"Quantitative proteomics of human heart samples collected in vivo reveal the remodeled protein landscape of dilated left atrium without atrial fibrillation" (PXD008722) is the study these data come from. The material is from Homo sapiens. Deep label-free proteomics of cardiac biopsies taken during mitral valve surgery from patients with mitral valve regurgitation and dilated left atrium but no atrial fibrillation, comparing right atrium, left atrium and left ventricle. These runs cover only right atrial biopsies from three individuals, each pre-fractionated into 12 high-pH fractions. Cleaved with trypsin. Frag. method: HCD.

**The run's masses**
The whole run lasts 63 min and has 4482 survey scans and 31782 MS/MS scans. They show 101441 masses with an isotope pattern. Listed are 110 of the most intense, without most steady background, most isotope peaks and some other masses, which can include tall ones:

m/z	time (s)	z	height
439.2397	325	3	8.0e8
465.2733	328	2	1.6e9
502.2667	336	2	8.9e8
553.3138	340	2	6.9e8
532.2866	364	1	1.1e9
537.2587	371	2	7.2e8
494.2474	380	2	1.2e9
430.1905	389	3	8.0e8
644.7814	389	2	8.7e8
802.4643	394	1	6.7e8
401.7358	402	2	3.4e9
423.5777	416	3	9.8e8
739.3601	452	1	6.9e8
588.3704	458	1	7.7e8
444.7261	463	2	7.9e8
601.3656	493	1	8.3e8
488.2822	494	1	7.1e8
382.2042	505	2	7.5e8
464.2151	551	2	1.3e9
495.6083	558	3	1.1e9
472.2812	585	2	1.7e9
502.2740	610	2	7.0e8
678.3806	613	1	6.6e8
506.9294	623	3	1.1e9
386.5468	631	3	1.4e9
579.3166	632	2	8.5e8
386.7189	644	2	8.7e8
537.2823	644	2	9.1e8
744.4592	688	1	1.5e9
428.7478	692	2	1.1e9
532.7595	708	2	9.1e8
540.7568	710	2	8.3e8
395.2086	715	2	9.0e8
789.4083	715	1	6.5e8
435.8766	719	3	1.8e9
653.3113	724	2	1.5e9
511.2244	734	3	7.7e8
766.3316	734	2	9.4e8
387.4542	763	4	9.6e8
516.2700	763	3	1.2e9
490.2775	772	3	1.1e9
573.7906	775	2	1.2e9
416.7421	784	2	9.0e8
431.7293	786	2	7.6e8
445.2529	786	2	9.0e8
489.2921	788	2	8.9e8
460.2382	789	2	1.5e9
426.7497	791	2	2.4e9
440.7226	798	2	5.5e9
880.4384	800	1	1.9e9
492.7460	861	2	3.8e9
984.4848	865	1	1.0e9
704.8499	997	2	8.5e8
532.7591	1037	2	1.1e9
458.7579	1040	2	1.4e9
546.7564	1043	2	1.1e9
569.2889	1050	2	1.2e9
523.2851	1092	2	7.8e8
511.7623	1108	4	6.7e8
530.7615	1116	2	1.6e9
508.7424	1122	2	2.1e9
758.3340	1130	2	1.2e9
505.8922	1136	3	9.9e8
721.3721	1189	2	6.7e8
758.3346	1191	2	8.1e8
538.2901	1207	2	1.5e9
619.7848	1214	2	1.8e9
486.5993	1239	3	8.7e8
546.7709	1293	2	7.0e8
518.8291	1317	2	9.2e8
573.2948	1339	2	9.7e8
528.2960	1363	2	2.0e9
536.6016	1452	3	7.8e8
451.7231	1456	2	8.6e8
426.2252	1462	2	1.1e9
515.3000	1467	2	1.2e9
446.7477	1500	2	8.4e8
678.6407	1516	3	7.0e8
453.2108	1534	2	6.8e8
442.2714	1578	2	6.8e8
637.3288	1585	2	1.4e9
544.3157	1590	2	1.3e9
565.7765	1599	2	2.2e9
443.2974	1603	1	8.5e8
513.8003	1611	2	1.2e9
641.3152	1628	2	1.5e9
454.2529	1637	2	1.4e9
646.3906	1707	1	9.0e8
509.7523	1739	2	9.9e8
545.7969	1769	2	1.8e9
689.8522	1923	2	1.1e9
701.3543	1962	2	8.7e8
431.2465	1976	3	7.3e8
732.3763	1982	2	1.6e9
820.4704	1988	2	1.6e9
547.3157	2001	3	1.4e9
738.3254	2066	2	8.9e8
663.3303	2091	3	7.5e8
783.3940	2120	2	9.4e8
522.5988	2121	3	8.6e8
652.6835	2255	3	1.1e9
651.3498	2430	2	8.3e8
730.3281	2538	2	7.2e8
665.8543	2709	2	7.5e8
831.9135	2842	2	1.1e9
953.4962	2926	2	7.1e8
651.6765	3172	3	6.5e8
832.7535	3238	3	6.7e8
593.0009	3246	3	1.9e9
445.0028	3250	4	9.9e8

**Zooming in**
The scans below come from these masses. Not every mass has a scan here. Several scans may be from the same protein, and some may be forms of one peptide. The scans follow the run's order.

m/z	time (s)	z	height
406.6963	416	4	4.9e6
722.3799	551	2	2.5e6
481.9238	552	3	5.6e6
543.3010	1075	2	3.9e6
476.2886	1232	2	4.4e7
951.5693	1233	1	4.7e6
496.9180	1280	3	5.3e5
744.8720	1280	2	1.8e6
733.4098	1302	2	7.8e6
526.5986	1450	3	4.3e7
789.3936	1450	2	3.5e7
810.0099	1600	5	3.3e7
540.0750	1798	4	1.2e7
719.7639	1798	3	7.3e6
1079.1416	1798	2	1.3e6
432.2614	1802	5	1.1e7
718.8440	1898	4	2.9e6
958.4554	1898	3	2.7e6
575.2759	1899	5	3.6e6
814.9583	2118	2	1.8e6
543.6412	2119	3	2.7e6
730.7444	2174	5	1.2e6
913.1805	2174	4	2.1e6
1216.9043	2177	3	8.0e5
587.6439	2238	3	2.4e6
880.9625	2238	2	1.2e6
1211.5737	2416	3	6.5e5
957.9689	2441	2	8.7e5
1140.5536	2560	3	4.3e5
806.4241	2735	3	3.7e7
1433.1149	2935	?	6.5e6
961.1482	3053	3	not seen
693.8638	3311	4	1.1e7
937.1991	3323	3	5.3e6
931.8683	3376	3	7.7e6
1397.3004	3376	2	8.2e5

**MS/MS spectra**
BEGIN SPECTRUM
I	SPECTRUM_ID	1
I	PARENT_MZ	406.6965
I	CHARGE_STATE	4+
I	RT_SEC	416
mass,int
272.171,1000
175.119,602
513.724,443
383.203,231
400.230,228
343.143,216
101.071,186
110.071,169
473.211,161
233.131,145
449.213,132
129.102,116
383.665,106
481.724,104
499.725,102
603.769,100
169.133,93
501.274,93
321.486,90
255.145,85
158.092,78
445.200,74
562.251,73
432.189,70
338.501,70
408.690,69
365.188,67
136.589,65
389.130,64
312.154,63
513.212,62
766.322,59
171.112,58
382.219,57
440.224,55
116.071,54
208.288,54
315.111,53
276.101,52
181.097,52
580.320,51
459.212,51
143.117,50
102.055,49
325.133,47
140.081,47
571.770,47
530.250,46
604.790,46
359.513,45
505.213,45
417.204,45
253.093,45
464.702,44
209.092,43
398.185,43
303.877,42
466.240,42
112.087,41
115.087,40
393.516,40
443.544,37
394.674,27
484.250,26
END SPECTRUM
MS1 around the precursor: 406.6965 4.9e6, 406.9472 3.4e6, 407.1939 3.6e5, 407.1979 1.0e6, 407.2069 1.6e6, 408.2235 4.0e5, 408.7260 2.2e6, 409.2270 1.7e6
Sequence: M[+15.9949]LHDNRNEPTQPR
Confidence in the match: 99%
Source protein: Isoform 2 of PDZ and LIM domain protein 3 (PDLIM3, Q53GG5-2) (or a close relative)
Fragment matches:
y2 272.171
y1 175.119
b8++ 513.724
y3-NH3 383.203
y3 400.230
imm(Q) 101.071
imm(H) 110.071
a2 233.131
b4-CH4SO 449.213
b6-NH3++ 383.665
b10-H2O++ 603.769
y4 501.274
y2-NH3 255.145
y1-NH3 158.092
b9++ 562.251
y2++ 136.589
b4 513.212
b6-NH3 766.322
y3-H2O 382.219
y5-H2O 580.320
imm(E) 102.055
y10-H2O++ 604.790
b8-NH3++ 505.213
int. HD 253.093
b3 398.185
imm(R-NH3) 112.087
y4-NH3 484.250

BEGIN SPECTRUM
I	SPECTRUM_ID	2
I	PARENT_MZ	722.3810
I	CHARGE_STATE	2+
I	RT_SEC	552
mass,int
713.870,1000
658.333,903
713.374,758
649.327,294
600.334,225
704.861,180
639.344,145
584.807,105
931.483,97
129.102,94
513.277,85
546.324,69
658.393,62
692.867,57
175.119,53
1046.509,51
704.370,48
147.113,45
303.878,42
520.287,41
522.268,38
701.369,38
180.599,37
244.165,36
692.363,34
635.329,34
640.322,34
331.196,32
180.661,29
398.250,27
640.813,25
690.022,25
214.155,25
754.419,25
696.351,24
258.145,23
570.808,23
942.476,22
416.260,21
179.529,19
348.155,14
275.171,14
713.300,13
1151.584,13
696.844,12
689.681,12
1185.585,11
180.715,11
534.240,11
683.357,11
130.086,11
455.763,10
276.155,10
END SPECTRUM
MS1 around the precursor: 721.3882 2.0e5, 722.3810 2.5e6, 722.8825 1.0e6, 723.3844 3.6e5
Sequence: QIRDIQREEEK
Confidence in the match: 99%
Source protein: Charged multivesicular body protein 3 (CHMP3, Q9Y3E7)
Fragment matches:
precursor-NH3++ 713.870
precursor-H2O++ 713.374
b10++ 649.327
b9++ 584.807
y7 931.483
y1-H2O 129.102
b4 513.277
y8 1046.509
y1 147.113
b8++ 520.287
b10-H2O++ 640.322
b3 398.250
b10-NH3++ 640.813
a2 214.155
b6 754.419
y2-H2O 258.145
b9-NH3 1151.584
y9-NH3 1185.585
y4 534.240
y1-NH3 130.086
b7++ 455.763
y2 276.155

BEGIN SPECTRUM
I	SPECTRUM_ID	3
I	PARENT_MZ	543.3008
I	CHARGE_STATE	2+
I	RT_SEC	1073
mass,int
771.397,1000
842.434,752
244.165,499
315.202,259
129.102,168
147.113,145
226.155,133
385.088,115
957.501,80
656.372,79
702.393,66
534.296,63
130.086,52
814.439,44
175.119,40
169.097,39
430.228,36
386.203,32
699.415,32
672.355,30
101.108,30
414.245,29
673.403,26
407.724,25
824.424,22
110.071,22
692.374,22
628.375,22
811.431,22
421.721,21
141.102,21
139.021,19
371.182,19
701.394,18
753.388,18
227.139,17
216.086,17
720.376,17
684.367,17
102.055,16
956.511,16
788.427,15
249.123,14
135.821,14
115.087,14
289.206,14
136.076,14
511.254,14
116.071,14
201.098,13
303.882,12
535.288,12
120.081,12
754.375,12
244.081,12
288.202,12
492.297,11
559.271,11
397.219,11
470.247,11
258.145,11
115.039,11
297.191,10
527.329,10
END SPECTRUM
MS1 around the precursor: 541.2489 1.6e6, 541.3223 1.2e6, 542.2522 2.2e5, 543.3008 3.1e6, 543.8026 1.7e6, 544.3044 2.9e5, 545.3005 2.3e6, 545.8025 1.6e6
Sequence: SGLRLEDAPK
Confidence in the match: 99%
Source protein: 5-oxoprolinase (OPLAH, O14841)
Fragment matches:
b7 771.397
b8 842.434
y2 244.165
y3 315.202
y1-H2O 129.102
y1 147.113
y2-H2O 226.155
b6 656.372
precursor-H2O++ 534.296
y1-NH3 130.086
a8 814.439
int. AP 169.097
y4 430.228
b7++ 386.203
y6 672.355
imm(K) 101.108
b4 414.245
b8-H2O 824.424
a6 628.375
y7-NH3 811.431
b8++ 421.721
int. AP-CO 141.102
b7-H2O 753.388
y2-NH3 227.139
imm(E) 102.055
b7-NH3 754.375
y5 559.271
b4-NH3 397.219
b9++ 470.247
b3 258.145
y3-H2O 297.191
b5 527.329

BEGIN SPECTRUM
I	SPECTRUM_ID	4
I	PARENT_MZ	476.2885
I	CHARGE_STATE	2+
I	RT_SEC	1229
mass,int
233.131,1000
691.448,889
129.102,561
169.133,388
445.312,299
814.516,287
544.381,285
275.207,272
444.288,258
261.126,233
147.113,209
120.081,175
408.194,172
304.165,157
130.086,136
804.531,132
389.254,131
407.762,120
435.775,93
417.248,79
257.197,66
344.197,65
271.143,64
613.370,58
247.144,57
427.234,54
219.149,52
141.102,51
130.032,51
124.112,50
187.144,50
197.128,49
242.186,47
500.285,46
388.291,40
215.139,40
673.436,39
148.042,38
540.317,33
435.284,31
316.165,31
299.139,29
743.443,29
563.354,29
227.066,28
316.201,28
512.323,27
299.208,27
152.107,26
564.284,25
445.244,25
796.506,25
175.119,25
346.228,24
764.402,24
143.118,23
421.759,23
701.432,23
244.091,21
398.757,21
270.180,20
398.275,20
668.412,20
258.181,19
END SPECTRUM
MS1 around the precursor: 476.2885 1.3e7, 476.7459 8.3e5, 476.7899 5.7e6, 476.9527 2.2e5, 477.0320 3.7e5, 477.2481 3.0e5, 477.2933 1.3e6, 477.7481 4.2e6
Sequence: M[+15.9949]IFVGIKK
Confidence in the match: 99%
Source protein: Cytochrome c (CYCS, P99999)
Fragment matches:
a2 233.131
y6 691.448
y1-H2O 129.102
y4 445.312
y5 544.381
y2 275.207
precursor-CH4SO++ 444.288
b2 261.126
y1 147.113
imm(F) 120.081
b3 408.194
int. FVG 304.165
y1-NH3 130.086
y7 804.531
int. IFVG 417.248
y2-H2O 257.197
b3-CH4SO 344.197
b6-CH4SO 613.370
int. FV 247.144
int. FV-CO 219.149
b2-CH4SO 197.128
int. IK 242.186
b5-CH4SO 500.285
y3 388.291
int. GIK 299.208
b5 564.284
y6++ 346.228
int. VGI 270.180
int. VGIK 398.275
y2-NH3 258.181

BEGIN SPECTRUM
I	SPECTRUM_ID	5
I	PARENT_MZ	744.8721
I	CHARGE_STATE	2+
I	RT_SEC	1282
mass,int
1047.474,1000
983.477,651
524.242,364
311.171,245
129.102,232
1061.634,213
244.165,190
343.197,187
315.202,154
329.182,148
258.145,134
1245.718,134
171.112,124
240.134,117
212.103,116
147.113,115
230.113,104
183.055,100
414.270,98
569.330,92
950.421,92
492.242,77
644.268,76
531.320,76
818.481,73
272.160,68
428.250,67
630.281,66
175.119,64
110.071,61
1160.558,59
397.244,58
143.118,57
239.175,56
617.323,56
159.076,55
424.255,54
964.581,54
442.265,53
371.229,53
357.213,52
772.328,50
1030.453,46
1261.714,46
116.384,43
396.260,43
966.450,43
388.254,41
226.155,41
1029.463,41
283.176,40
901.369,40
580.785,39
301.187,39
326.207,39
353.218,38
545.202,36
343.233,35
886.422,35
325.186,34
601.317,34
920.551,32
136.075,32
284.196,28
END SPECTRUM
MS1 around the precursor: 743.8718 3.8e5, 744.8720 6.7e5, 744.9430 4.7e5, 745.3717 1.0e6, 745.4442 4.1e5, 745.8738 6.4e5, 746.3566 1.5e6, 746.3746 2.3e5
Sequence: VASALPGM[+15.9949]ENVQEK
Confidence in the match: 99%
Source protein: Ras-related protein Rab-6B (RAB6B, Q9NRW1)
Fragment matches:
y9 1047.474
y9-CH4SO 983.477
y9++ 524.242
b4-H2O 311.171
y1-H2O 129.102
int. ASAL 343.197
b4 329.182
b3 258.145
b2 171.112
b3-H2O 240.134
int. ASA-H2O 212.103
y1 147.113
int. ASA 230.113
a5 414.270
y8 950.421
y9-CH4SO++ 492.242
int. PGM[+15.9949]ENV 644.268
int. SAL 272.160
y10 1160.558
a2 143.118
y5 617.323
int. AS 159.076
b5-H2O 424.255
b5 442.265
y9-NH3 1030.453
y9-H2O 1029.463
y10++ 580.785
a4 301.187
int. PGM[+15.9949]EN 545.202
y8-CH4SO 886.422

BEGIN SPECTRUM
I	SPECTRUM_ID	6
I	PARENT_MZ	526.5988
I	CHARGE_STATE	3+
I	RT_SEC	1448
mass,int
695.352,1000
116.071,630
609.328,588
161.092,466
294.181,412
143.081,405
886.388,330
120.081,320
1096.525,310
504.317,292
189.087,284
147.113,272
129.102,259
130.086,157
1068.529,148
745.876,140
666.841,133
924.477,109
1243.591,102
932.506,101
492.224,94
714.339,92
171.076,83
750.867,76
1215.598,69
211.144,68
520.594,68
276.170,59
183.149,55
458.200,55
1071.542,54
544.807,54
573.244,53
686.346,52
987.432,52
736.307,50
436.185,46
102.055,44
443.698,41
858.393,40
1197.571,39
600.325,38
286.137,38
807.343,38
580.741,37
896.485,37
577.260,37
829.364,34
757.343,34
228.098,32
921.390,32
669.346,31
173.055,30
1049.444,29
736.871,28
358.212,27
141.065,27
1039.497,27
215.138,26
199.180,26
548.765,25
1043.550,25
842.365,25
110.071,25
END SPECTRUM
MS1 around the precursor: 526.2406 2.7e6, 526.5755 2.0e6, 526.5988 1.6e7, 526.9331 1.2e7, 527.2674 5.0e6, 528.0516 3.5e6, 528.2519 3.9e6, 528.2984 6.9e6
Sequence: STGDERPTTEPLFK
Confidence in the match: 99%
Source protein: Isoform 2 of Spectrin beta chain, erythrocytic (SPTB, P11277-2)
Fragment matches:
y12++ 695.352
y10++ 609.328
a2 161.092
y2 294.181
imm(F) 120.081
y4 504.317
b2 189.087
y1 147.113
y1-H2O 129.102
y1-NH3 130.086
y13++ 745.876
y11++ 666.841
y8 932.506
b2-H2O 171.076
int. PL 211.144
precursor-H2O+++ 520.594
y2-H2O 276.170
int. PL-CO 183.149
int. GDER 458.200
y9++ 544.807
y12-H2O++ 686.346
imm(E) 102.055
y10-H2O++ 600.325
b11-H2O++ 577.260
b3-H2O 228.098
int. GD 173.055
y13-H2O++ 736.871
int. PLF 358.212

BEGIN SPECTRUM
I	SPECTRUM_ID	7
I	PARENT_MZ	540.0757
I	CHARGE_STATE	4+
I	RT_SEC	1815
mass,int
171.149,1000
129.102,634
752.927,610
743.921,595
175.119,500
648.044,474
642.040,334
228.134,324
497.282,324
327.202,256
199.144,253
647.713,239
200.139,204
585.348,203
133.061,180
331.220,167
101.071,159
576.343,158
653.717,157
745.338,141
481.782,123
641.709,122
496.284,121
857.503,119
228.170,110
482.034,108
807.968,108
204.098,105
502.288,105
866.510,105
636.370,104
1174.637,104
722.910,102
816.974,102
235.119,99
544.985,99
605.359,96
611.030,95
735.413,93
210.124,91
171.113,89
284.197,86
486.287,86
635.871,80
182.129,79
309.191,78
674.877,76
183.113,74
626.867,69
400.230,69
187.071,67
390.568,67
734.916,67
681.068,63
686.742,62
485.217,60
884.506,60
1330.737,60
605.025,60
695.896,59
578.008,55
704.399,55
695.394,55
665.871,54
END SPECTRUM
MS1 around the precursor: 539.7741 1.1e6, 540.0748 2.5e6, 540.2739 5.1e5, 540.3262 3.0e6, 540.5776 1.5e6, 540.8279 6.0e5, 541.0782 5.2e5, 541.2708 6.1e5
Sequence: VVQVVKPHTPLIRFPDRR
Confidence in the match: 99%
Source protein: Alpha-ketoglutarate dehydrogenase component 4 (KGD4, P82909)
Fragment matches:
a2 171.149
y12++ 752.927
y12-H2O++ 743.921
y1 175.119
int. VQ 228.134
b3 327.202
b2 199.144
int. VQ-CO 200.139
y9++ 585.348
y2 331.220
imm(Q) 101.071
y9-H2O++ 576.343
y16+++ 653.717
y14-H2O++ 857.503
int. VK 228.170
y13-H2O++ 807.968
y12+++ 502.288
y14++ 866.510
y10++ isotope 636.370
y13++ 816.974
int. PH 235.119
y13+++ 544.985
y15+++ 611.030
b9-NH3++ 486.287
y10++ 635.871
b3-H2O 309.191
y10-H2O++ 626.867
y9+++ 390.568
y17+++ 686.742
y11-H2O++ isotope 695.896
y14+++ 578.008
y11++ 704.399
y11-H2O++ 695.394

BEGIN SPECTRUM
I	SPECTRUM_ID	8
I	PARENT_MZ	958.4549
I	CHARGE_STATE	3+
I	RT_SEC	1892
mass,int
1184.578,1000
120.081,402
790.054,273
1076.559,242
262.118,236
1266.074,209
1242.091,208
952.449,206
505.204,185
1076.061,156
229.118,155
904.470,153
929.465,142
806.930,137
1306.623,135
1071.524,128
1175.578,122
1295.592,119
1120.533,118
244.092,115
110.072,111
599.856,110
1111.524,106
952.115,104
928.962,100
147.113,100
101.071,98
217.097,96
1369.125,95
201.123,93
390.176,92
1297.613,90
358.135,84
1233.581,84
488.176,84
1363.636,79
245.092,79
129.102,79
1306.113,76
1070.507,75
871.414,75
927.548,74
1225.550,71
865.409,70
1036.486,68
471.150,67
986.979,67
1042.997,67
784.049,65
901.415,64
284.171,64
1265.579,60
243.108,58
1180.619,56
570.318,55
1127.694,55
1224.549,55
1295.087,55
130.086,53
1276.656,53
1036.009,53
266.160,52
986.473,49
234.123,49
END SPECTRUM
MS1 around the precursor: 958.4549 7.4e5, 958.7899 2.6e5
Sequence: FNQDPEAVDEDRSTEPDRLQVFHK picked at isotope +1
Confidence in the match: 99%
Source protein: Arginyl-tRNA--protein transferase 1 (ATE1, O95260)
Fragment matches:
y20++ 1184.578
imm(F) 120.081
b2 262.118
y21++ 1242.091
precursor-NH3+++ 952.449
b4 505.204
y15++ isotope 929.465
y13++ 806.930
y22++ isotope 1306.623
y18++ 1071.524
y20-H2O++ 1175.578
b22++ isotope 1295.592
int. QD 244.092
imm(H) 110.072
precursor-H2O+++ 952.115
y15++ 928.962
y1 147.113
imm(Q) 101.071
b3 390.176
y22-NH3++ 1297.613
int. NQD 358.135
y21-NH3++ 1233.581
b4-NH3 488.176
b23++ 1363.636
b2-NH3 245.092
y1-H2O 129.102
y22++ 1306.113
y7 927.548
y16++ isotope 986.979
y2 284.171
int. NQ 243.108
y9++ 570.318
b22++ 1295.087
y1-NH3 130.086
y17++ 1036.009
y2-H2O 266.160
y16++ 986.473
a2 234.123

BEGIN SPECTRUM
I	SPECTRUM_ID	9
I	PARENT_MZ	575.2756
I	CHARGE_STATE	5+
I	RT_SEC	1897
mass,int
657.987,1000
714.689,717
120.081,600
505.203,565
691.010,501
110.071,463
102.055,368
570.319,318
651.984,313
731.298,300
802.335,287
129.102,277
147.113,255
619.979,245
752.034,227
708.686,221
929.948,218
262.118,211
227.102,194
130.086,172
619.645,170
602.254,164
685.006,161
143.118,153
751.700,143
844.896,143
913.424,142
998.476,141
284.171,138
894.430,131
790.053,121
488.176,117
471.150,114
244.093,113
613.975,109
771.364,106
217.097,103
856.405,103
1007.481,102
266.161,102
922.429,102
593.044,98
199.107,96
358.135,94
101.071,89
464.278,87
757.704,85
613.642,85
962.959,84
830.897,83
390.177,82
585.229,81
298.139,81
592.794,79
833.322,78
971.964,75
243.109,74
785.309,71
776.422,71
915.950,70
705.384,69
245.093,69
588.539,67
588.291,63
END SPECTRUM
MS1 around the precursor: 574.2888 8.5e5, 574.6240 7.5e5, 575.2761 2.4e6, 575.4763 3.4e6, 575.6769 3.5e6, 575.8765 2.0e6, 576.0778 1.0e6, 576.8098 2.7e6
Sequence: FNQDPEAVDEDRSTEPDRLQVFHK
Confidence in the match: 99%
Source protein: Arginyl-tRNA--protein transferase 1 (ATE1, O95260)
Fragment matches:
y16+++ 657.987
y18+++ 714.689
imm(F) 120.081
b4 505.203
y17+++ 691.010
imm(H) 110.071
imm(E) 102.055
y9++ 570.319
b6 731.298
b7 802.335
y1-H2O 129.102
y1 147.113
y15+++ isotope 619.979
b2 262.118
int. PE 227.102
y1-NH3 130.086
y15+++ 619.645
b5 602.254
y2 284.171
y20+++ 790.053
b4-NH3 488.176
int. QD 244.093
y2-H2O 266.161
int. PE-CO 199.107
int. NQD 358.135
imm(Q) 101.071
y7++ 464.278
y19+++ 757.704
b3 390.177
b5-NH3 585.229
int. PEA 298.139
int. NQ 243.109
b7-NH3 785.309
b2-NH3 245.093

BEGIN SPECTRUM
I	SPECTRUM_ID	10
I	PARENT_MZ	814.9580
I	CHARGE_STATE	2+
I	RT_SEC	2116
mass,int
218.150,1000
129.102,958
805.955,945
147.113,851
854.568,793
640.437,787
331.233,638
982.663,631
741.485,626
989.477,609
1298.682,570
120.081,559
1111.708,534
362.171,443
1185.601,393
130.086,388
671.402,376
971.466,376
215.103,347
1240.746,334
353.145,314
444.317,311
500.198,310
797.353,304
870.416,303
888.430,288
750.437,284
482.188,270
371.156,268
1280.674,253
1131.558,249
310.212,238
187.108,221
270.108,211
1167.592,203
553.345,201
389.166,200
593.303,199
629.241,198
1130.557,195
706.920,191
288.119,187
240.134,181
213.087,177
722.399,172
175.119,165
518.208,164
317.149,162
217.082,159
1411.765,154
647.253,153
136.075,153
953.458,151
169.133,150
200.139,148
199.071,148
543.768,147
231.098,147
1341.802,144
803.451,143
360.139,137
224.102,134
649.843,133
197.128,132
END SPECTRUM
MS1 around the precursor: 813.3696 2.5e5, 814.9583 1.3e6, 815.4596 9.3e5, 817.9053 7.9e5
Sequence: ESATEEKLTPVLLAK
Confidence in the match: 99%
Source protein: Dynactin subunit 2 (DCTN2, Q13561)
Fragment matches:
y2 218.150
y1-H2O 129.102
precursor-H2O++ 805.955
y1 147.113
y8 854.568
y6 640.437
y3 331.233
y9 982.663
y7 741.485
b9 989.477
b12 1298.682
y10 1111.708
b11 1185.601
y1-NH3 130.086
y12++ 671.402
b9-H2O 971.466
y11 1240.746
y4 444.317
b5-H2O 500.198
b8-H2O 870.416
b8 888.430
y14++ 750.437
b4-H2O 371.156
b12-H2O 1280.674
int. PVL 310.212
b3-H2O 270.108
b11-H2O 1167.592
b4 389.166
b11++ 593.303
b6-H2O 629.241
y13++ 706.920
b3 288.119
int. TE-H2O 213.087
b5 518.208
b2 217.082
b13 1411.765
b6 647.253
int. PV-CO 169.133
y2-H2O 200.139
b2-H2O 199.071
b10++ 543.768
int. TE 231.098
y12 1341.802
int. TEE 360.139
b12++ 649.843
int. PV 197.128

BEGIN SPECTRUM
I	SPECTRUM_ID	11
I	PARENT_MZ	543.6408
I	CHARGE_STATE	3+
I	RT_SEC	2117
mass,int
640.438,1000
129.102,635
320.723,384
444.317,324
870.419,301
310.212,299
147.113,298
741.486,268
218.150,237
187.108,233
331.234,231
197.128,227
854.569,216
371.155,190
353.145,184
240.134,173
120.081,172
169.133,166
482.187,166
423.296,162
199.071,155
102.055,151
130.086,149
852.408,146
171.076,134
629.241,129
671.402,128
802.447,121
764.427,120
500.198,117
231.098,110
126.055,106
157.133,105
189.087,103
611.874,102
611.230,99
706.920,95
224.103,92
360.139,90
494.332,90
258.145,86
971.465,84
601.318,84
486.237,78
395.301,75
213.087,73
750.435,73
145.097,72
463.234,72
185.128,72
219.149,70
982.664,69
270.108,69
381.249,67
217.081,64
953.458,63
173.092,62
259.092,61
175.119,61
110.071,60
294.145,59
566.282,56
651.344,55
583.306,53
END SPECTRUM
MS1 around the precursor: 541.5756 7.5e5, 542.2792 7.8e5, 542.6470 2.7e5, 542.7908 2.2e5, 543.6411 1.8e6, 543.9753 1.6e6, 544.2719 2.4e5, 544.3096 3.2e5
Same neutral mass as scan 10, at another charge and at about the same time. Recurring here: that scan's y4, y6, y7, y8, y9, y12++, y13++ and y14++.
Sequence: ESATEEKLTPVLLAK
Confidence in the match: 99%
Source protein: Dynactin subunit 2 (DCTN2, Q13561)
Fragment matches:
y6 640.438
y1-H2O 129.102
y6++ 320.723
y4 444.317
b8-H2O 870.419
int. PVL 310.212
y1 147.113
y7 741.486
y2 218.150
y3 331.234
int. PV 197.128
y8 854.569
b4-H2O 371.155
int. EK-H2O 240.134
int. PV-CO 169.133
int. PVLL 423.296
b2-H2O 199.071
a1 102.055
y1-NH3 130.086
b6-H2O 629.241
y12++ 671.402
b5-H2O 500.198
int. TE 231.098
int. LA-CO 157.133
a2 189.087
y11-H2O++ 611.874
y13++ 706.920
int. TEE 360.139
int. PVLLA 494.332
int. EK 258.145
b9-H2O 971.465
b9-H2O++ 486.237
int. TE-H2O 213.087
y14++ 750.435
int. AT-CO 145.097
int. LA 185.128
y9 982.664
b3-H2O 270.108
b2 217.081
int. AT 173.092
int. EE 259.092

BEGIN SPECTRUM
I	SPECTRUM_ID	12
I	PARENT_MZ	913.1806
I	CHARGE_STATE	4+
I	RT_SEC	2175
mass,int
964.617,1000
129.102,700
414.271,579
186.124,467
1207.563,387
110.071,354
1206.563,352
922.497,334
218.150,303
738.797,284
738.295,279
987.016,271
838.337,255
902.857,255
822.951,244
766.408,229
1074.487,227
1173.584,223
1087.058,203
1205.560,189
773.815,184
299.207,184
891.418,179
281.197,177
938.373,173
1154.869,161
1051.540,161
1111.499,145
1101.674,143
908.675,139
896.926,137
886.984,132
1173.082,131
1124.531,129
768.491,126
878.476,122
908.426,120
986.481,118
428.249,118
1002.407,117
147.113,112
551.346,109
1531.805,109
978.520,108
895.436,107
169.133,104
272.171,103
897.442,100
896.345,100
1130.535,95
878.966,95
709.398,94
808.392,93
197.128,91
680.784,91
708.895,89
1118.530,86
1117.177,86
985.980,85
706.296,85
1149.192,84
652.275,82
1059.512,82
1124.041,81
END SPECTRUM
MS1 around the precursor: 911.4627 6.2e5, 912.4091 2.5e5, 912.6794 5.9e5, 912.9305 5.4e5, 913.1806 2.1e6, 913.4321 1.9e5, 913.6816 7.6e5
Sequence: GKLEGADHSC[+57.0215]TM[+15.9949]GDAEEAQIDDEAHPVLLQPVAK picked at isotope +2
Confidence in the match: 99%
Source protein: A-kinase anchor protein 13 (AKAP13, Q12802)
Fragment matches:
y9 964.617
y1-H2O 129.102
y4 414.271
b2 186.124
imm(H) 110.071
y17++ 922.497
y2 218.150
b14++ isotope 738.797
b14++ 738.295
y18++ 987.016
b16++ 838.337
b17++ 902.857
y15++ 822.951
y14++ 766.408
y22++ isotope 1173.584
y20++ 1087.058
b15++ 773.815
b3 299.207
b3-H2O 281.197
b18++ 938.373
y32+++ 1154.869
y19++ 1051.540
y10 1101.674
precursor-NH3++++ isotope 908.675
y16++ 886.984
y22++ 1173.082
y7 768.491
precursor-NH3++++ 908.426
b4 428.249
b19++ 1002.407
y1 147.113
y10++ 551.346
y14 1531.805
int. PV-CO 169.133
y13++ isotope 709.398
b8 808.392
int. PV 197.128
b13++ 680.784
y13++ 708.895
y31+++ 1117.177
b20+++ 706.296
b12++ 652.275

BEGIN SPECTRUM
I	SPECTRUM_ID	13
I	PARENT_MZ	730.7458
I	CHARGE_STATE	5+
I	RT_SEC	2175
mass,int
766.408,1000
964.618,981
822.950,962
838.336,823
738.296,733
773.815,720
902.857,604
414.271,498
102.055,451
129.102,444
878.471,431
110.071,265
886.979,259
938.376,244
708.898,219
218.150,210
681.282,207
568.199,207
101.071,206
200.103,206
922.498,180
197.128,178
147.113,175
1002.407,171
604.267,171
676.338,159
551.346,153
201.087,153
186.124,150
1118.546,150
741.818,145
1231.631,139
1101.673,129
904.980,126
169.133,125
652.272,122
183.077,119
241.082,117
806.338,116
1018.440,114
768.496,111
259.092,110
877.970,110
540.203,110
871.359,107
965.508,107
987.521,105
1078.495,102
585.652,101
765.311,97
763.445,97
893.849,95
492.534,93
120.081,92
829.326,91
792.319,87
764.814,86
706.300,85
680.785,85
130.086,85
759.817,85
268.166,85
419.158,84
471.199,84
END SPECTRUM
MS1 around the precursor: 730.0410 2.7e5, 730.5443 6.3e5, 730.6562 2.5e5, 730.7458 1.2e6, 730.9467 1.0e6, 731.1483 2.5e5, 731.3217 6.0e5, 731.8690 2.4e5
Sequence: GKLEGADHSC[+57.0215]TM[+15.9949]GDAEEAQIDDEAHPVLLQPVAK picked at isotope +2
Confidence in the match: 95%
Source protein: A-kinase anchor protein 13 (AKAP13, Q12802)
Fragment matches:
y14++ 766.408
y9 964.618
y15++ 822.950
b16++ 838.336
b14++ 738.296
b15++ 773.815
b17++ 902.857
y4 414.271
imm(E) 102.055
y1-H2O 129.102
y16-NH3++ 878.471
imm(H) 110.071
y16++ 886.979
b18++ 938.376
y13++ 708.898
y2 218.150
b13++ isotope 681.282
imm(Q) 101.071
int. AQ 200.103
y17++ 922.498
int. PV 197.128
y1 147.113
b19++ 1002.407
y10++ 551.346
int. AE 201.087
b2 186.124
y10 1101.673
int. PV-CO 169.133
b12++ 652.272
int. AE-H2O 183.077
int. EE-H2O 241.082
y7 768.496
int. EE 259.092
y16-H2O++ 877.970
b15-H2O++ isotope 765.311
b17-H2O++ 893.849
b14+++ 492.534
b16-H2O++ 829.326
b15-H2O++ 764.814
b20+++ 706.300
b13++ 680.785
y1-NH3 130.086
int. PVA 268.166

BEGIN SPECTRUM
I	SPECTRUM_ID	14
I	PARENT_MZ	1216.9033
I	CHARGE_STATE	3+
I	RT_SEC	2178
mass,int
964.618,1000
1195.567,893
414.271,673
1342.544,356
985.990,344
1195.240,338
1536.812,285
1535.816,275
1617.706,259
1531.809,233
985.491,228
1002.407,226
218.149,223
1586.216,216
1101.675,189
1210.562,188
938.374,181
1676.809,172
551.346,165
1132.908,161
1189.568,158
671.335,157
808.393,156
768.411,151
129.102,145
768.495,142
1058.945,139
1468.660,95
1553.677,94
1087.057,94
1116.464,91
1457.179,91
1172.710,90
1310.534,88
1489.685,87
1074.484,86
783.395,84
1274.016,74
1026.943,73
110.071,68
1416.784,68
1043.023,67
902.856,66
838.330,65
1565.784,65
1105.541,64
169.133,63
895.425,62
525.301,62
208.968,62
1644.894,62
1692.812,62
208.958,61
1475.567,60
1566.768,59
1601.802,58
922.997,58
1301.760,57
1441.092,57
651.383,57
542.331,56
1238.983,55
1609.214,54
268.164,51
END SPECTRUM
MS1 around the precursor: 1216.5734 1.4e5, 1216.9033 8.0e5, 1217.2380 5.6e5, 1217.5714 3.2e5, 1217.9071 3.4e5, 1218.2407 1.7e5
Sequence: GKLEGADHSC[+57.0215]TM[+15.9949]GDAEEAQIDDEAHPVLLQPVAK picked at isotope +1
Confidence in the match: 99%
Source protein: A-kinase anchor protein 13 (AKAP13, Q12802)
Fragment matches:
y9 964.618
precursor-CH4SO+++ isotope 1195.567
y4 414.271
b25++ 1342.544
precursor-CH4SO+++ 1195.240
b30++ 1617.706
y14 1531.809
b19++ 1002.407
y2 218.149
y10 1101.675
precursor-H2O+++ 1210.562
b18++ 938.374
y10++ 551.346
b7 671.335
b8 808.393
y1-H2O 129.102
y7 768.495
b20++ 1058.945
b29++ 1553.677
y20++ 1087.057
b21++ 1116.464
y11 1172.710
b24++ 1274.016
imm(H) 110.071
y13 1416.784
y19-NH3++ 1043.023
b17++ 902.856
b16++ 838.330
b9 895.425
y5-NH3 525.301
y15 1644.894
y12 1301.760
y12++ 651.383
y5 542.331
b30-NH3++ 1609.214
int. PVA 268.164

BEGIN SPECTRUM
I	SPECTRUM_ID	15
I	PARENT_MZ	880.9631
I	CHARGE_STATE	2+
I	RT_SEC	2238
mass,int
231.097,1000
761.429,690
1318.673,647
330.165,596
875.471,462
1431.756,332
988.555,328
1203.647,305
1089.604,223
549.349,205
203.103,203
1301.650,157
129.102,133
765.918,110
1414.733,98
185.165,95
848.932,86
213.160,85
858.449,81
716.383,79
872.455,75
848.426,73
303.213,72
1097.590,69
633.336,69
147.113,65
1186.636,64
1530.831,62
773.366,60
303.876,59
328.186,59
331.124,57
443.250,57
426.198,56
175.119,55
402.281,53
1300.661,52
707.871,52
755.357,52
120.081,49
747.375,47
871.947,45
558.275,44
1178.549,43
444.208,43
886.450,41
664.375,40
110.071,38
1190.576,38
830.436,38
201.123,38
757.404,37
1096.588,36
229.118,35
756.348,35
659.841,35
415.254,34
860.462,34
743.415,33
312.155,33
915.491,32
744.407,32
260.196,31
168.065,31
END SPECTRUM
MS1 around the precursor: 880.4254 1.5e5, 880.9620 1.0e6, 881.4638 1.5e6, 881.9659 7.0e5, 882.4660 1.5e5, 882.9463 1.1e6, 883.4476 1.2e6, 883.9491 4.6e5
Sequence: TEVIDNTLNPDFVRK
Confidence in the match: 99%
Source protein: Copine-8 (CPNE8, Q86YQ8) (or a close relative)
Fragment matches:
b2 231.097
y6 761.429
y11 1318.673
b3 330.165
y7 875.471
y12 1431.756
y8 988.555
y10 1203.647
y9 1089.604
y4 549.349
a2 203.103
y11-NH3 1301.650
y1-H2O 129.102
y13++ 765.918
y12-NH3 1414.733
int. VI-CO 185.165
int. VI 213.160
y7-NH3 858.449
y12++ 716.383
precursor-NH3++ 872.455
y2 303.213
y1 147.113
y13 1530.831
b7 773.366
int. VID 328.186
int. DNT 331.124
b4 443.250
y3 402.281
y11-H2O 1300.661
y12-NH3++ 707.871
b7-H2O 755.357
imm(F) 120.081
b5 558.275
int. IDNT 444.208
b8 886.450
y5 664.375
y14++ 830.436
int. EV-CO 201.123
y13-NH3++ 757.404
int. EV 229.118
y11++ 659.841
a4 415.254
y6-H2O 743.415
b3-H2O 312.155
y6-NH3 744.407

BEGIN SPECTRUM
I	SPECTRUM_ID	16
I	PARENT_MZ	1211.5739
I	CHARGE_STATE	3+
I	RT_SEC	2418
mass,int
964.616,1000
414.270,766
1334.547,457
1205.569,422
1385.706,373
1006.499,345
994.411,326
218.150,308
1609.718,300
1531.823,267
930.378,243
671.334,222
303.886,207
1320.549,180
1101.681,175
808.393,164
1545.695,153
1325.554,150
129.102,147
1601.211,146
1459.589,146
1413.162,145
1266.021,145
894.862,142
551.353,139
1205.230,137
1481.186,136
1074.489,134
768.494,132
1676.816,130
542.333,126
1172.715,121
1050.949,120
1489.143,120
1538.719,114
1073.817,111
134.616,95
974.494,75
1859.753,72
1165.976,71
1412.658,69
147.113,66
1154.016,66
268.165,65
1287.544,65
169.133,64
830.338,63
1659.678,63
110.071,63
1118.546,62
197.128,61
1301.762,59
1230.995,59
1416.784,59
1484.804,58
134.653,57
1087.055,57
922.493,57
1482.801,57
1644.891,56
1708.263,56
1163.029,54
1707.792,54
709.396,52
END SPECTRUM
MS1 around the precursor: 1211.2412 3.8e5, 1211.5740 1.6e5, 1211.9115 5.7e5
Sequence: GKLEGADHSC[+57.0215]TMGDAEEAQIDDEAHPVLLQPVAK picked at isotope +1
Confidence in the match: 99%
Source protein: A-kinase anchor protein 13 (AKAP13, Q12802)
Fragment matches:
y9 964.616
y4 414.270
b25++ 1334.547
precursor-NH3+++ 1205.569
b19++ 994.411
y2 218.150
b30++ 1609.718
y14 1531.823
b18++ 930.378
b7 671.334
y10 1101.681
b8 808.393
b29++ 1545.695
b25-H2O++ 1325.554
y1-H2O 129.102
b30-NH3++ 1601.211
b14 1459.589
y26++ isotope 1413.162
b24++ 1266.021
b17++ 894.862
int. PVLLQ 551.353
precursor-H2O+++ 1205.230
y27++ 1481.186
y7 768.494
y5 542.333
y11 1172.715
b20++ 1050.949
b28++ 1489.143
b18 1859.753
b22++ 1165.976
y26++ 1412.658
y1 147.113
int. PVA 268.165
b12 1287.544
int. PV-CO 169.133
b16++ 830.338
b16 1659.678
imm(H) 110.071
int. PV 197.128
y12 1301.762
y13 1416.784
y20++ 1087.055
y17++ 922.493
y15 1644.891
b32++ 1707.792

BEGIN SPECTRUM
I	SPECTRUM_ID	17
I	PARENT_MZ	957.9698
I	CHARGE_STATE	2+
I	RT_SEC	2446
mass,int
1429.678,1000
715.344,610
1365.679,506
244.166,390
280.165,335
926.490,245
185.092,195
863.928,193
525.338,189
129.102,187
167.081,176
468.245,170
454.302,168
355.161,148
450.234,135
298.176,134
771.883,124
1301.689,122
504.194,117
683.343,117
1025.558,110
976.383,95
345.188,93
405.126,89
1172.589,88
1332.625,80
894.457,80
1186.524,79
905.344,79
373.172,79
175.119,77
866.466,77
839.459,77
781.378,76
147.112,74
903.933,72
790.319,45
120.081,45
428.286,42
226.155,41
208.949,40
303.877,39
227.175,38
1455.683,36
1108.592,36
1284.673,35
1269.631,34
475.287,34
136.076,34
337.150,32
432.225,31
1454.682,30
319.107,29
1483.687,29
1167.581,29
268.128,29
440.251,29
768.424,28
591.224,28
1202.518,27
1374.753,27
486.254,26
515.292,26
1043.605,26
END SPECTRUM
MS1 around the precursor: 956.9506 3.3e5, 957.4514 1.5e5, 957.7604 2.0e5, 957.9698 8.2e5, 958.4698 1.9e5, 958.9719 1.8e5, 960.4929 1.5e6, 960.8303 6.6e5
Sequence: STPSLPC[+57.0215]M[+15.9949]VSAQDAPLPK
Confidence in the match: 99%
Source protein: A-kinase anchor protein 13 (AKAP13, Q12802)
Fragment matches:
y13 1429.678
y13++ 715.344
y13-CH4SO 1365.679
y2 244.166
int. PSL-H2O 280.165
y9 926.490
int. PS 185.092
y16++ 863.928
y5 525.338
y1-H2O 129.102
int. PS-H2O 167.081
b5-H2O 468.245
y4 454.302
b4-H2O 355.161
int. PSL 298.176
y14++ 771.883
int. PC[+57.0215]M[+15.9949]V 504.194
y13-CH4SO++ 683.343
y10 1025.558
int. PC[+57.0215]M[+15.9949] 405.126
y11 1172.589
y12 1332.625
b4 373.172
y8 839.459
y1 147.112
y2-H2O 226.155
y11-CH4SO 1108.592
b3-H2O 268.128
y7 768.424
int. PC[+57.0215]M[+15.9949]VS 591.224
b5 486.254

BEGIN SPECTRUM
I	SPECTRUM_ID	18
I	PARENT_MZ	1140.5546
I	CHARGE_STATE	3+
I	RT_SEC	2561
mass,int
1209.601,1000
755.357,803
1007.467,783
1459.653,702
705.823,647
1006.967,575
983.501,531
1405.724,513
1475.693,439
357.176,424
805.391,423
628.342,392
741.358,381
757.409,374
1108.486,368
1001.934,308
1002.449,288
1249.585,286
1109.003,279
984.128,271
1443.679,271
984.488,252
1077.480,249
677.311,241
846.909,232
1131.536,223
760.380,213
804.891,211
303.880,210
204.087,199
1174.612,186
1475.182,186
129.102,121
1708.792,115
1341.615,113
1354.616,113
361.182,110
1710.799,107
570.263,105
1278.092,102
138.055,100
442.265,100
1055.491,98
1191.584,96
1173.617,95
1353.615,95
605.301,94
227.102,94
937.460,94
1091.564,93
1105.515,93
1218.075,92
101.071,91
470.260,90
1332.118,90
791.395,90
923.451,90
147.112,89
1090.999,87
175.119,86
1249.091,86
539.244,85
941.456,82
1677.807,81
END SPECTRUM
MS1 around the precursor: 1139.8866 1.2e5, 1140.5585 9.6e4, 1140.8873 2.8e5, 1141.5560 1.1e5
Sequence: RAPQAFEHSDVDGVVTSTDPVPEPEPSPLESK picked at isotope +2
Confidence in the match: 90%
Source protein: Junctional cadherin 5-associated protein (JCAD, Q9P266)
Fragment matches:
y11 1209.601
b14++ 755.357
b9-NH3 1007.467
b13++ 705.823
b19++ 1006.967
y9 983.501
y13 1405.724
b15++ isotope 805.391
y7 757.409
b12++ 677.311
b16-NH3++ 846.909
b15++ 804.891
y1-H2O 129.102
b12 isotope 1354.616
b10++ 570.263
b20++ 1055.491
y11-H2O 1191.584
b12 1353.615
y11++ 605.301
int. PE 227.102
b8 937.460
b23++ 1218.075
imm(Q) 101.071
y1 147.112

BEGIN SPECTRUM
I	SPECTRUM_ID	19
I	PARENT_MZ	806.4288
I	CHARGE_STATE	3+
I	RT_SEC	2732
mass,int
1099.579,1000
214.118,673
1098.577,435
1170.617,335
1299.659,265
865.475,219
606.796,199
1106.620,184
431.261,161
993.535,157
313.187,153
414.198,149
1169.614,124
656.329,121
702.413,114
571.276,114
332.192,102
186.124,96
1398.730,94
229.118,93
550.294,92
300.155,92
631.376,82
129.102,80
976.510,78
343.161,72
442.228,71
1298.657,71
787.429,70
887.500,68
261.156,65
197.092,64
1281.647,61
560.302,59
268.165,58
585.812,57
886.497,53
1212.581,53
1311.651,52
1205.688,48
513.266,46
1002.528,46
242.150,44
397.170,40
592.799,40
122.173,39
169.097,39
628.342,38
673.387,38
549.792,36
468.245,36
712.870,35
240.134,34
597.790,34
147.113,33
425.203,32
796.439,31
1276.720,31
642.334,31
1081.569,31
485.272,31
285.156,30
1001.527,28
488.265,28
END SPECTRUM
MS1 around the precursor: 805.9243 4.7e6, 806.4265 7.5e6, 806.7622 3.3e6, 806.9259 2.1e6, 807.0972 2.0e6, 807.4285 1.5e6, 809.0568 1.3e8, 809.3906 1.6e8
Sequence: KQQKDPSEEAAVLQYASLVGQK
Confidence in the match: 99%
Source protein: Arginyl-tRNA--protein transferase 1 (ATE1, O95260)
Fragment matches:
y8 865.475
b11++ 606.796
y10 1106.620
y4 431.261
y9 993.535
b12++ 656.329
y7 702.413
b10++ 571.276
y3 332.192
y6 631.376
y1-H2O 129.102
y9-NH3 976.510
b11 1212.581
b12 1311.651
y11 1205.688
int. AAV 242.150
b5 628.342
b13++ 712.870
b2-NH3 240.134
b11-H2O++ 597.790
y1 147.113
y12 1276.720
int. VGQ 285.156
y9-H2O++ 488.265
Apparently also in the isolation window: VNVEAPDVNLEGLGGK, 2+, precursor 805.92. Ions: b2 214.118, y3 261.156, b3 313.187, b4 442.228, b5 513.266, y6 560.302, y7 673.387, y8 787.429, y9 886.497, y10 1001.527, y11 1098.577, y12 1169.614, y13 1298.657

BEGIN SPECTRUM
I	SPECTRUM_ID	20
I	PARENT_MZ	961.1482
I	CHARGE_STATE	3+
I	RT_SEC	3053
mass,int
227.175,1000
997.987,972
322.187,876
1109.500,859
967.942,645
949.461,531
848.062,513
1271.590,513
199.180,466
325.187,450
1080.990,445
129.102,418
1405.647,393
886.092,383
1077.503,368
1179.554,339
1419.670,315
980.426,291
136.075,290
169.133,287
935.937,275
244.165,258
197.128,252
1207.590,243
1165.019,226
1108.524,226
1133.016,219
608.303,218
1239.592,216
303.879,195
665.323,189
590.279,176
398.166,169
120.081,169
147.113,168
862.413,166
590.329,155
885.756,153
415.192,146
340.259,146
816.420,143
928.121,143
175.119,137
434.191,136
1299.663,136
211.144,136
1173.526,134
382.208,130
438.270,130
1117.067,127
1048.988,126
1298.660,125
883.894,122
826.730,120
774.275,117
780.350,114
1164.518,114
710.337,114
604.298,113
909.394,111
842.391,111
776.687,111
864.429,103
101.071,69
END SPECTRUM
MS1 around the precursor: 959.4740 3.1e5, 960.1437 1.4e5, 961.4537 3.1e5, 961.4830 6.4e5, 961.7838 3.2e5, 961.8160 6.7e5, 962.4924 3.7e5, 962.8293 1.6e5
Sequence: IILPVQGPEPAAEM[+15.9949]PDVKAEDEVDFR
Confidence in the match: 99%
Source protein: A-kinase anchor protein 13 (AKAP13, Q12802)
Fragment matches:
b2 227.175
y2 322.187
y20++ 1109.500
y17++ 967.942
y23+++ 848.062
y23++ 1271.590
a2 199.180
int. PVQ 325.187
y19++ 1080.990
y24+++ isotope 886.092
y20-CH4SO++ 1077.503
y12 1419.670
y8 980.426
int. PV-CO 169.133
y17-CH4SO++ 935.937
int. PV 197.128
y10 1207.590
y21-NH3++ 1165.019
y9 1108.524
int. PVQGPE 608.303
y23-CH4SO++ 1239.592
y5 665.323
imm(F) 120.081
y24+++ 885.756
b3 340.259
y1 175.119
int. LP 211.144
y21++ 1173.526
int. PVQG 382.208
int. LPVQ 438.270
y19-CH4SO++ 1048.988
y15++ 883.894
y6 780.350
y21-H2O++ 1164.518
y12++ 710.337
y10++ 604.298
y7 909.394
imm(Q) 101.071

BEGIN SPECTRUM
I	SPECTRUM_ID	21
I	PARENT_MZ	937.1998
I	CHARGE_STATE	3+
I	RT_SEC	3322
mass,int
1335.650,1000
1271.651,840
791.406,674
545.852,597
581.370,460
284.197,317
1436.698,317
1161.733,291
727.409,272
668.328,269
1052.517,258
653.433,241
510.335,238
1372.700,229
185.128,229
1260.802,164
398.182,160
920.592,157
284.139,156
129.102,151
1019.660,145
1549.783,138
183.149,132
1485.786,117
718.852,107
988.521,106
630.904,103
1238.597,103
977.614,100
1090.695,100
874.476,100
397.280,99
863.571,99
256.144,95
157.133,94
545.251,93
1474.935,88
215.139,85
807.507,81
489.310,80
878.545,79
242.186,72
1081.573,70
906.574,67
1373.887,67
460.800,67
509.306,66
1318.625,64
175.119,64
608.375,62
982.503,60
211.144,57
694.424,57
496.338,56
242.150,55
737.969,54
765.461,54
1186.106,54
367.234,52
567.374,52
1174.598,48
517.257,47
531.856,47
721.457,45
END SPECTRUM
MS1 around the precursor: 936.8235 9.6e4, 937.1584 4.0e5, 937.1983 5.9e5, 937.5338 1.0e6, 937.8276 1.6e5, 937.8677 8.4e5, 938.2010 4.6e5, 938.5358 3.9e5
Sequence: ALVLKQPIGVAAVITPWNFPSAM[+15.9949]ITR
Confidence in the match: 99%
Source protein: Succinate-semialdehyde dehydrogenase, mitochondrial (ALDH5A1, P51649)
Fragment matches:
y11 1335.650
y11-CH4SO 1271.651
y7 791.406
b11++ 545.852
b12++ 581.370
b3 284.197
y12 1436.698
b12 1161.733
y7-CH4SO 727.409
y11++ 668.328
y9 1052.517
b6 653.433
b10++ 510.335
y12-CH4SO 1372.700
b2 185.128
b13 1260.802
int. PWN 398.182
b9 920.592
int. PW 284.139
b10 1019.660
y13 1549.783
int. PI-CO 183.149
y13-CH4SO 1485.786
y12++ 718.852
y9-CH4SO 988.521
b13++ 630.904
y10 1238.597
b11 1090.695
y8-CH4SO 874.476
b4 397.280
b8 863.571
int. PW-CO 256.144
a2 157.133
int. PWNF 545.251
b15 1474.935
int. IT 215.139
int. LK 242.186
b14 1373.887
b9++ 460.800
int. PIGVAA 509.306
y11-NH3 1318.625
y1 175.119
int. PI 211.144
int. VAA 242.150
b15++ 737.969
b7-NH3++ 367.234
y10-CH4SO 1174.598

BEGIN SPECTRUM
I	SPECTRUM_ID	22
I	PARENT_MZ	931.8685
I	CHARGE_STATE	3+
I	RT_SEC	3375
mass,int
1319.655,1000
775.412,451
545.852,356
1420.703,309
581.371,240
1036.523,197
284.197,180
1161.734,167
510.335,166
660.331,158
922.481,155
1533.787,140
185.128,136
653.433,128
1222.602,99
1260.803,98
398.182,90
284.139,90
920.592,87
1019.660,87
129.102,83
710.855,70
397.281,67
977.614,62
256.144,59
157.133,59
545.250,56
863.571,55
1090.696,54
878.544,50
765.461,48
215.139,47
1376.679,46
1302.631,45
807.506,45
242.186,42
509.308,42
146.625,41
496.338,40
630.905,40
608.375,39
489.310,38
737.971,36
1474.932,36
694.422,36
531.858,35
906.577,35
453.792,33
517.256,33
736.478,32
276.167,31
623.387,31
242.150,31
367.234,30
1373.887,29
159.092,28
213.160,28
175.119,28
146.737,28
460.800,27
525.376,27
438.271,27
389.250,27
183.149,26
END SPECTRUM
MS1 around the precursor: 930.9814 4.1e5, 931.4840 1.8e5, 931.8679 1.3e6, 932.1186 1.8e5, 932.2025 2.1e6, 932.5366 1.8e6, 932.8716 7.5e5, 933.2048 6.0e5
Compared with scan 21, the neutral mass is about 15.99 Da lighter. The peaks in common include that scan's b12, b12++, b13, b13++, b14, b15, b15++ and y1. Moved by the same mass, divided by the ion's charge: scan 21's y7 to 775.412, y9 to 1036.523, y10 to 1222.602, y11 to 1319.655, y11++ to 660.331.
Sequence: ALVLKQPIGVAAVITPWNFPSAMITR
Confidence in the match: 99%
Source protein: Succinate-semialdehyde dehydrogenase, mitochondrial (ALDH5A1, P51649)
Fragment matches:
y11 1319.655
y7 775.412
b11++ 545.852
y12 1420.703
b12++ 581.371
y9 1036.523
b3 284.197
b12 1161.734
b10++ 510.335
y11++ 660.331
y8 922.481
y13 1533.787
b2 185.128
b6 653.433
y10 1222.602
b13 1260.803
int. PWN 398.182
int. PW 284.139
b9 920.592
b10 1019.660
y12++ 710.855
b4 397.281
int. PW-CO 256.144
a2 157.133
int. PWNF 545.250
b8 863.571
b11 1090.696
int. IT 215.139
y11-NH3 1302.631
int. LK 242.186
int. PIGVAA 509.308
b13++ 630.905
b15++ 737.971
b15 1474.932
y2 276.167
int. VAA 242.150
b7-NH3++ 367.234
b14 1373.887
imm(W) 159.092
int. LV 213.160
y1 175.119
b9++ 460.800
b5 525.376
int. PIGVA 438.271
y3 389.250

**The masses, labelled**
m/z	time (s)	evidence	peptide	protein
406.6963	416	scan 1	M[+15.9949]LHDNRNEPTQPR	PDLIM3 (or a close relative)
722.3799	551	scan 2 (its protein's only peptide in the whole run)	QIRDIQREEEK	CHMP3 (rests on one peptide)
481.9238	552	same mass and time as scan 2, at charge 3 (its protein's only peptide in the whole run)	QIRDIQREEEK	CHMP3 (rests on one peptide)
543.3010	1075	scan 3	SGLRLEDAPK	OPLAH
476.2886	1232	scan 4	M[+15.9949]IFVGIKK	CYCS
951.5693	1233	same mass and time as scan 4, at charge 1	M[+15.9949]IFVGIKK	CYCS
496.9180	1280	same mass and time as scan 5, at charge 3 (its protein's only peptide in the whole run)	VASALPGM[+15.9949]ENVQEK	RAB6B (rests on one peptide)
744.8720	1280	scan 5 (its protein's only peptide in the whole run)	VASALPGM[+15.9949]ENVQEK	RAB6B (rests on one peptide)
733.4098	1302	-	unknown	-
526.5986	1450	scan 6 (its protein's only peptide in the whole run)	STGDERPTTEPLFK	SPTB (rests on one peptide)
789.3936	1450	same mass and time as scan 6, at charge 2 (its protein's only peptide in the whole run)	STGDERPTTEPLFK	SPTB (rests on one peptide)
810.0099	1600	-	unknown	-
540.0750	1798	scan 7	VVQVVKPHTPLIRFPDRR	KGD4
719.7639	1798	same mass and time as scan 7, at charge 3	VVQVVKPHTPLIRFPDRR	KGD4
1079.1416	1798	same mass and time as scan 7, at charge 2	VVQVVKPHTPLIRFPDRR	KGD4
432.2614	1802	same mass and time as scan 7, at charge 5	VVQVVKPHTPLIRFPDRR	KGD4
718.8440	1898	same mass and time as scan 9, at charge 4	FNQDPEAVDEDRSTEPDRLQVFHK	ATE1
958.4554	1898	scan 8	FNQDPEAVDEDRSTEPDRLQVFHK picked at isotope +1	ATE1
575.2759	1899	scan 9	FNQDPEAVDEDRSTEPDRLQVFHK	ATE1
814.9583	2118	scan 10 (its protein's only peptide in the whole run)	ESATEEKLTPVLLAK	DCTN2 (rests on one peptide)
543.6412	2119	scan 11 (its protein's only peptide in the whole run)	ESATEEKLTPVLLAK	DCTN2 (rests on one peptide)
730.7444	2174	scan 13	GKLEGADHSC[+57.0215]TM[+15.9949]GDAEEAQIDDEAHPVLLQPVAK picked at isotope +2	AKAP13
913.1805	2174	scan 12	GKLEGADHSC[+57.0215]TM[+15.9949]GDAEEAQIDDEAHPVLLQPVAK picked at isotope +2	AKAP13
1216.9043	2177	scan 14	GKLEGADHSC[+57.0215]TM[+15.9949]GDAEEAQIDDEAHPVLLQPVAK picked at isotope +1	AKAP13
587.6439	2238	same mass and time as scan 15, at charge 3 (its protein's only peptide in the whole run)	TEVIDNTLNPDFVRK	CPNE8 (or a close relative) (rests on one peptide)
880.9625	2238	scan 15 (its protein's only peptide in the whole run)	TEVIDNTLNPDFVRK	CPNE8 (or a close relative) (rests on one peptide)
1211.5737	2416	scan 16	GKLEGADHSC[+57.0215]TMGDAEEAQIDDEAHPVLLQPVAK picked at isotope +1	AKAP13
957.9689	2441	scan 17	STPSLPC[+57.0215]M[+15.9949]VSAQDAPLPK	AKAP13
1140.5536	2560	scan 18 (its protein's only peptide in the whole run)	RAPQAFEHSDVDGVVTSTDPVPEPEPSPLESK picked at isotope +2	JCAD (rests on one peptide)
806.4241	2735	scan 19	KQQKDPSEEAAVLQYASLVGQK	ATE1
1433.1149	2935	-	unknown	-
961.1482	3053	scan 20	IILPVQGPEPAAEM[+15.9949]PDVKAEDEVDFR	AKAP13
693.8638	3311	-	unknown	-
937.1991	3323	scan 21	ALVLKQPIGVAAVITPWNFPSAM[+15.9949]ITR	ALDH5A1
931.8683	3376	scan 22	ALVLKQPIGVAAVITPWNFPSAMITR	ALDH5A1
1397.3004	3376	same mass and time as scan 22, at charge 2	ALVLKQPIGVAAVITPWNFPSAMITR	ALDH5A1

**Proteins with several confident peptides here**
- Scans 8, 9 and 19: 2 peptides of Arginyl-tRNA--protein transferase 1 (ATE1, O95260). These scans cover residues 453-476 and 487-508 of its 518 residues.
- Scans 12, 13, 14, 16, 17 and 20: 3 peptides of A-kinase anchor protein 13 (AKAP13, Q12802). These scans cover residues 1160-1193, 1226-1243 and 1335-1360 of its 2813 residues.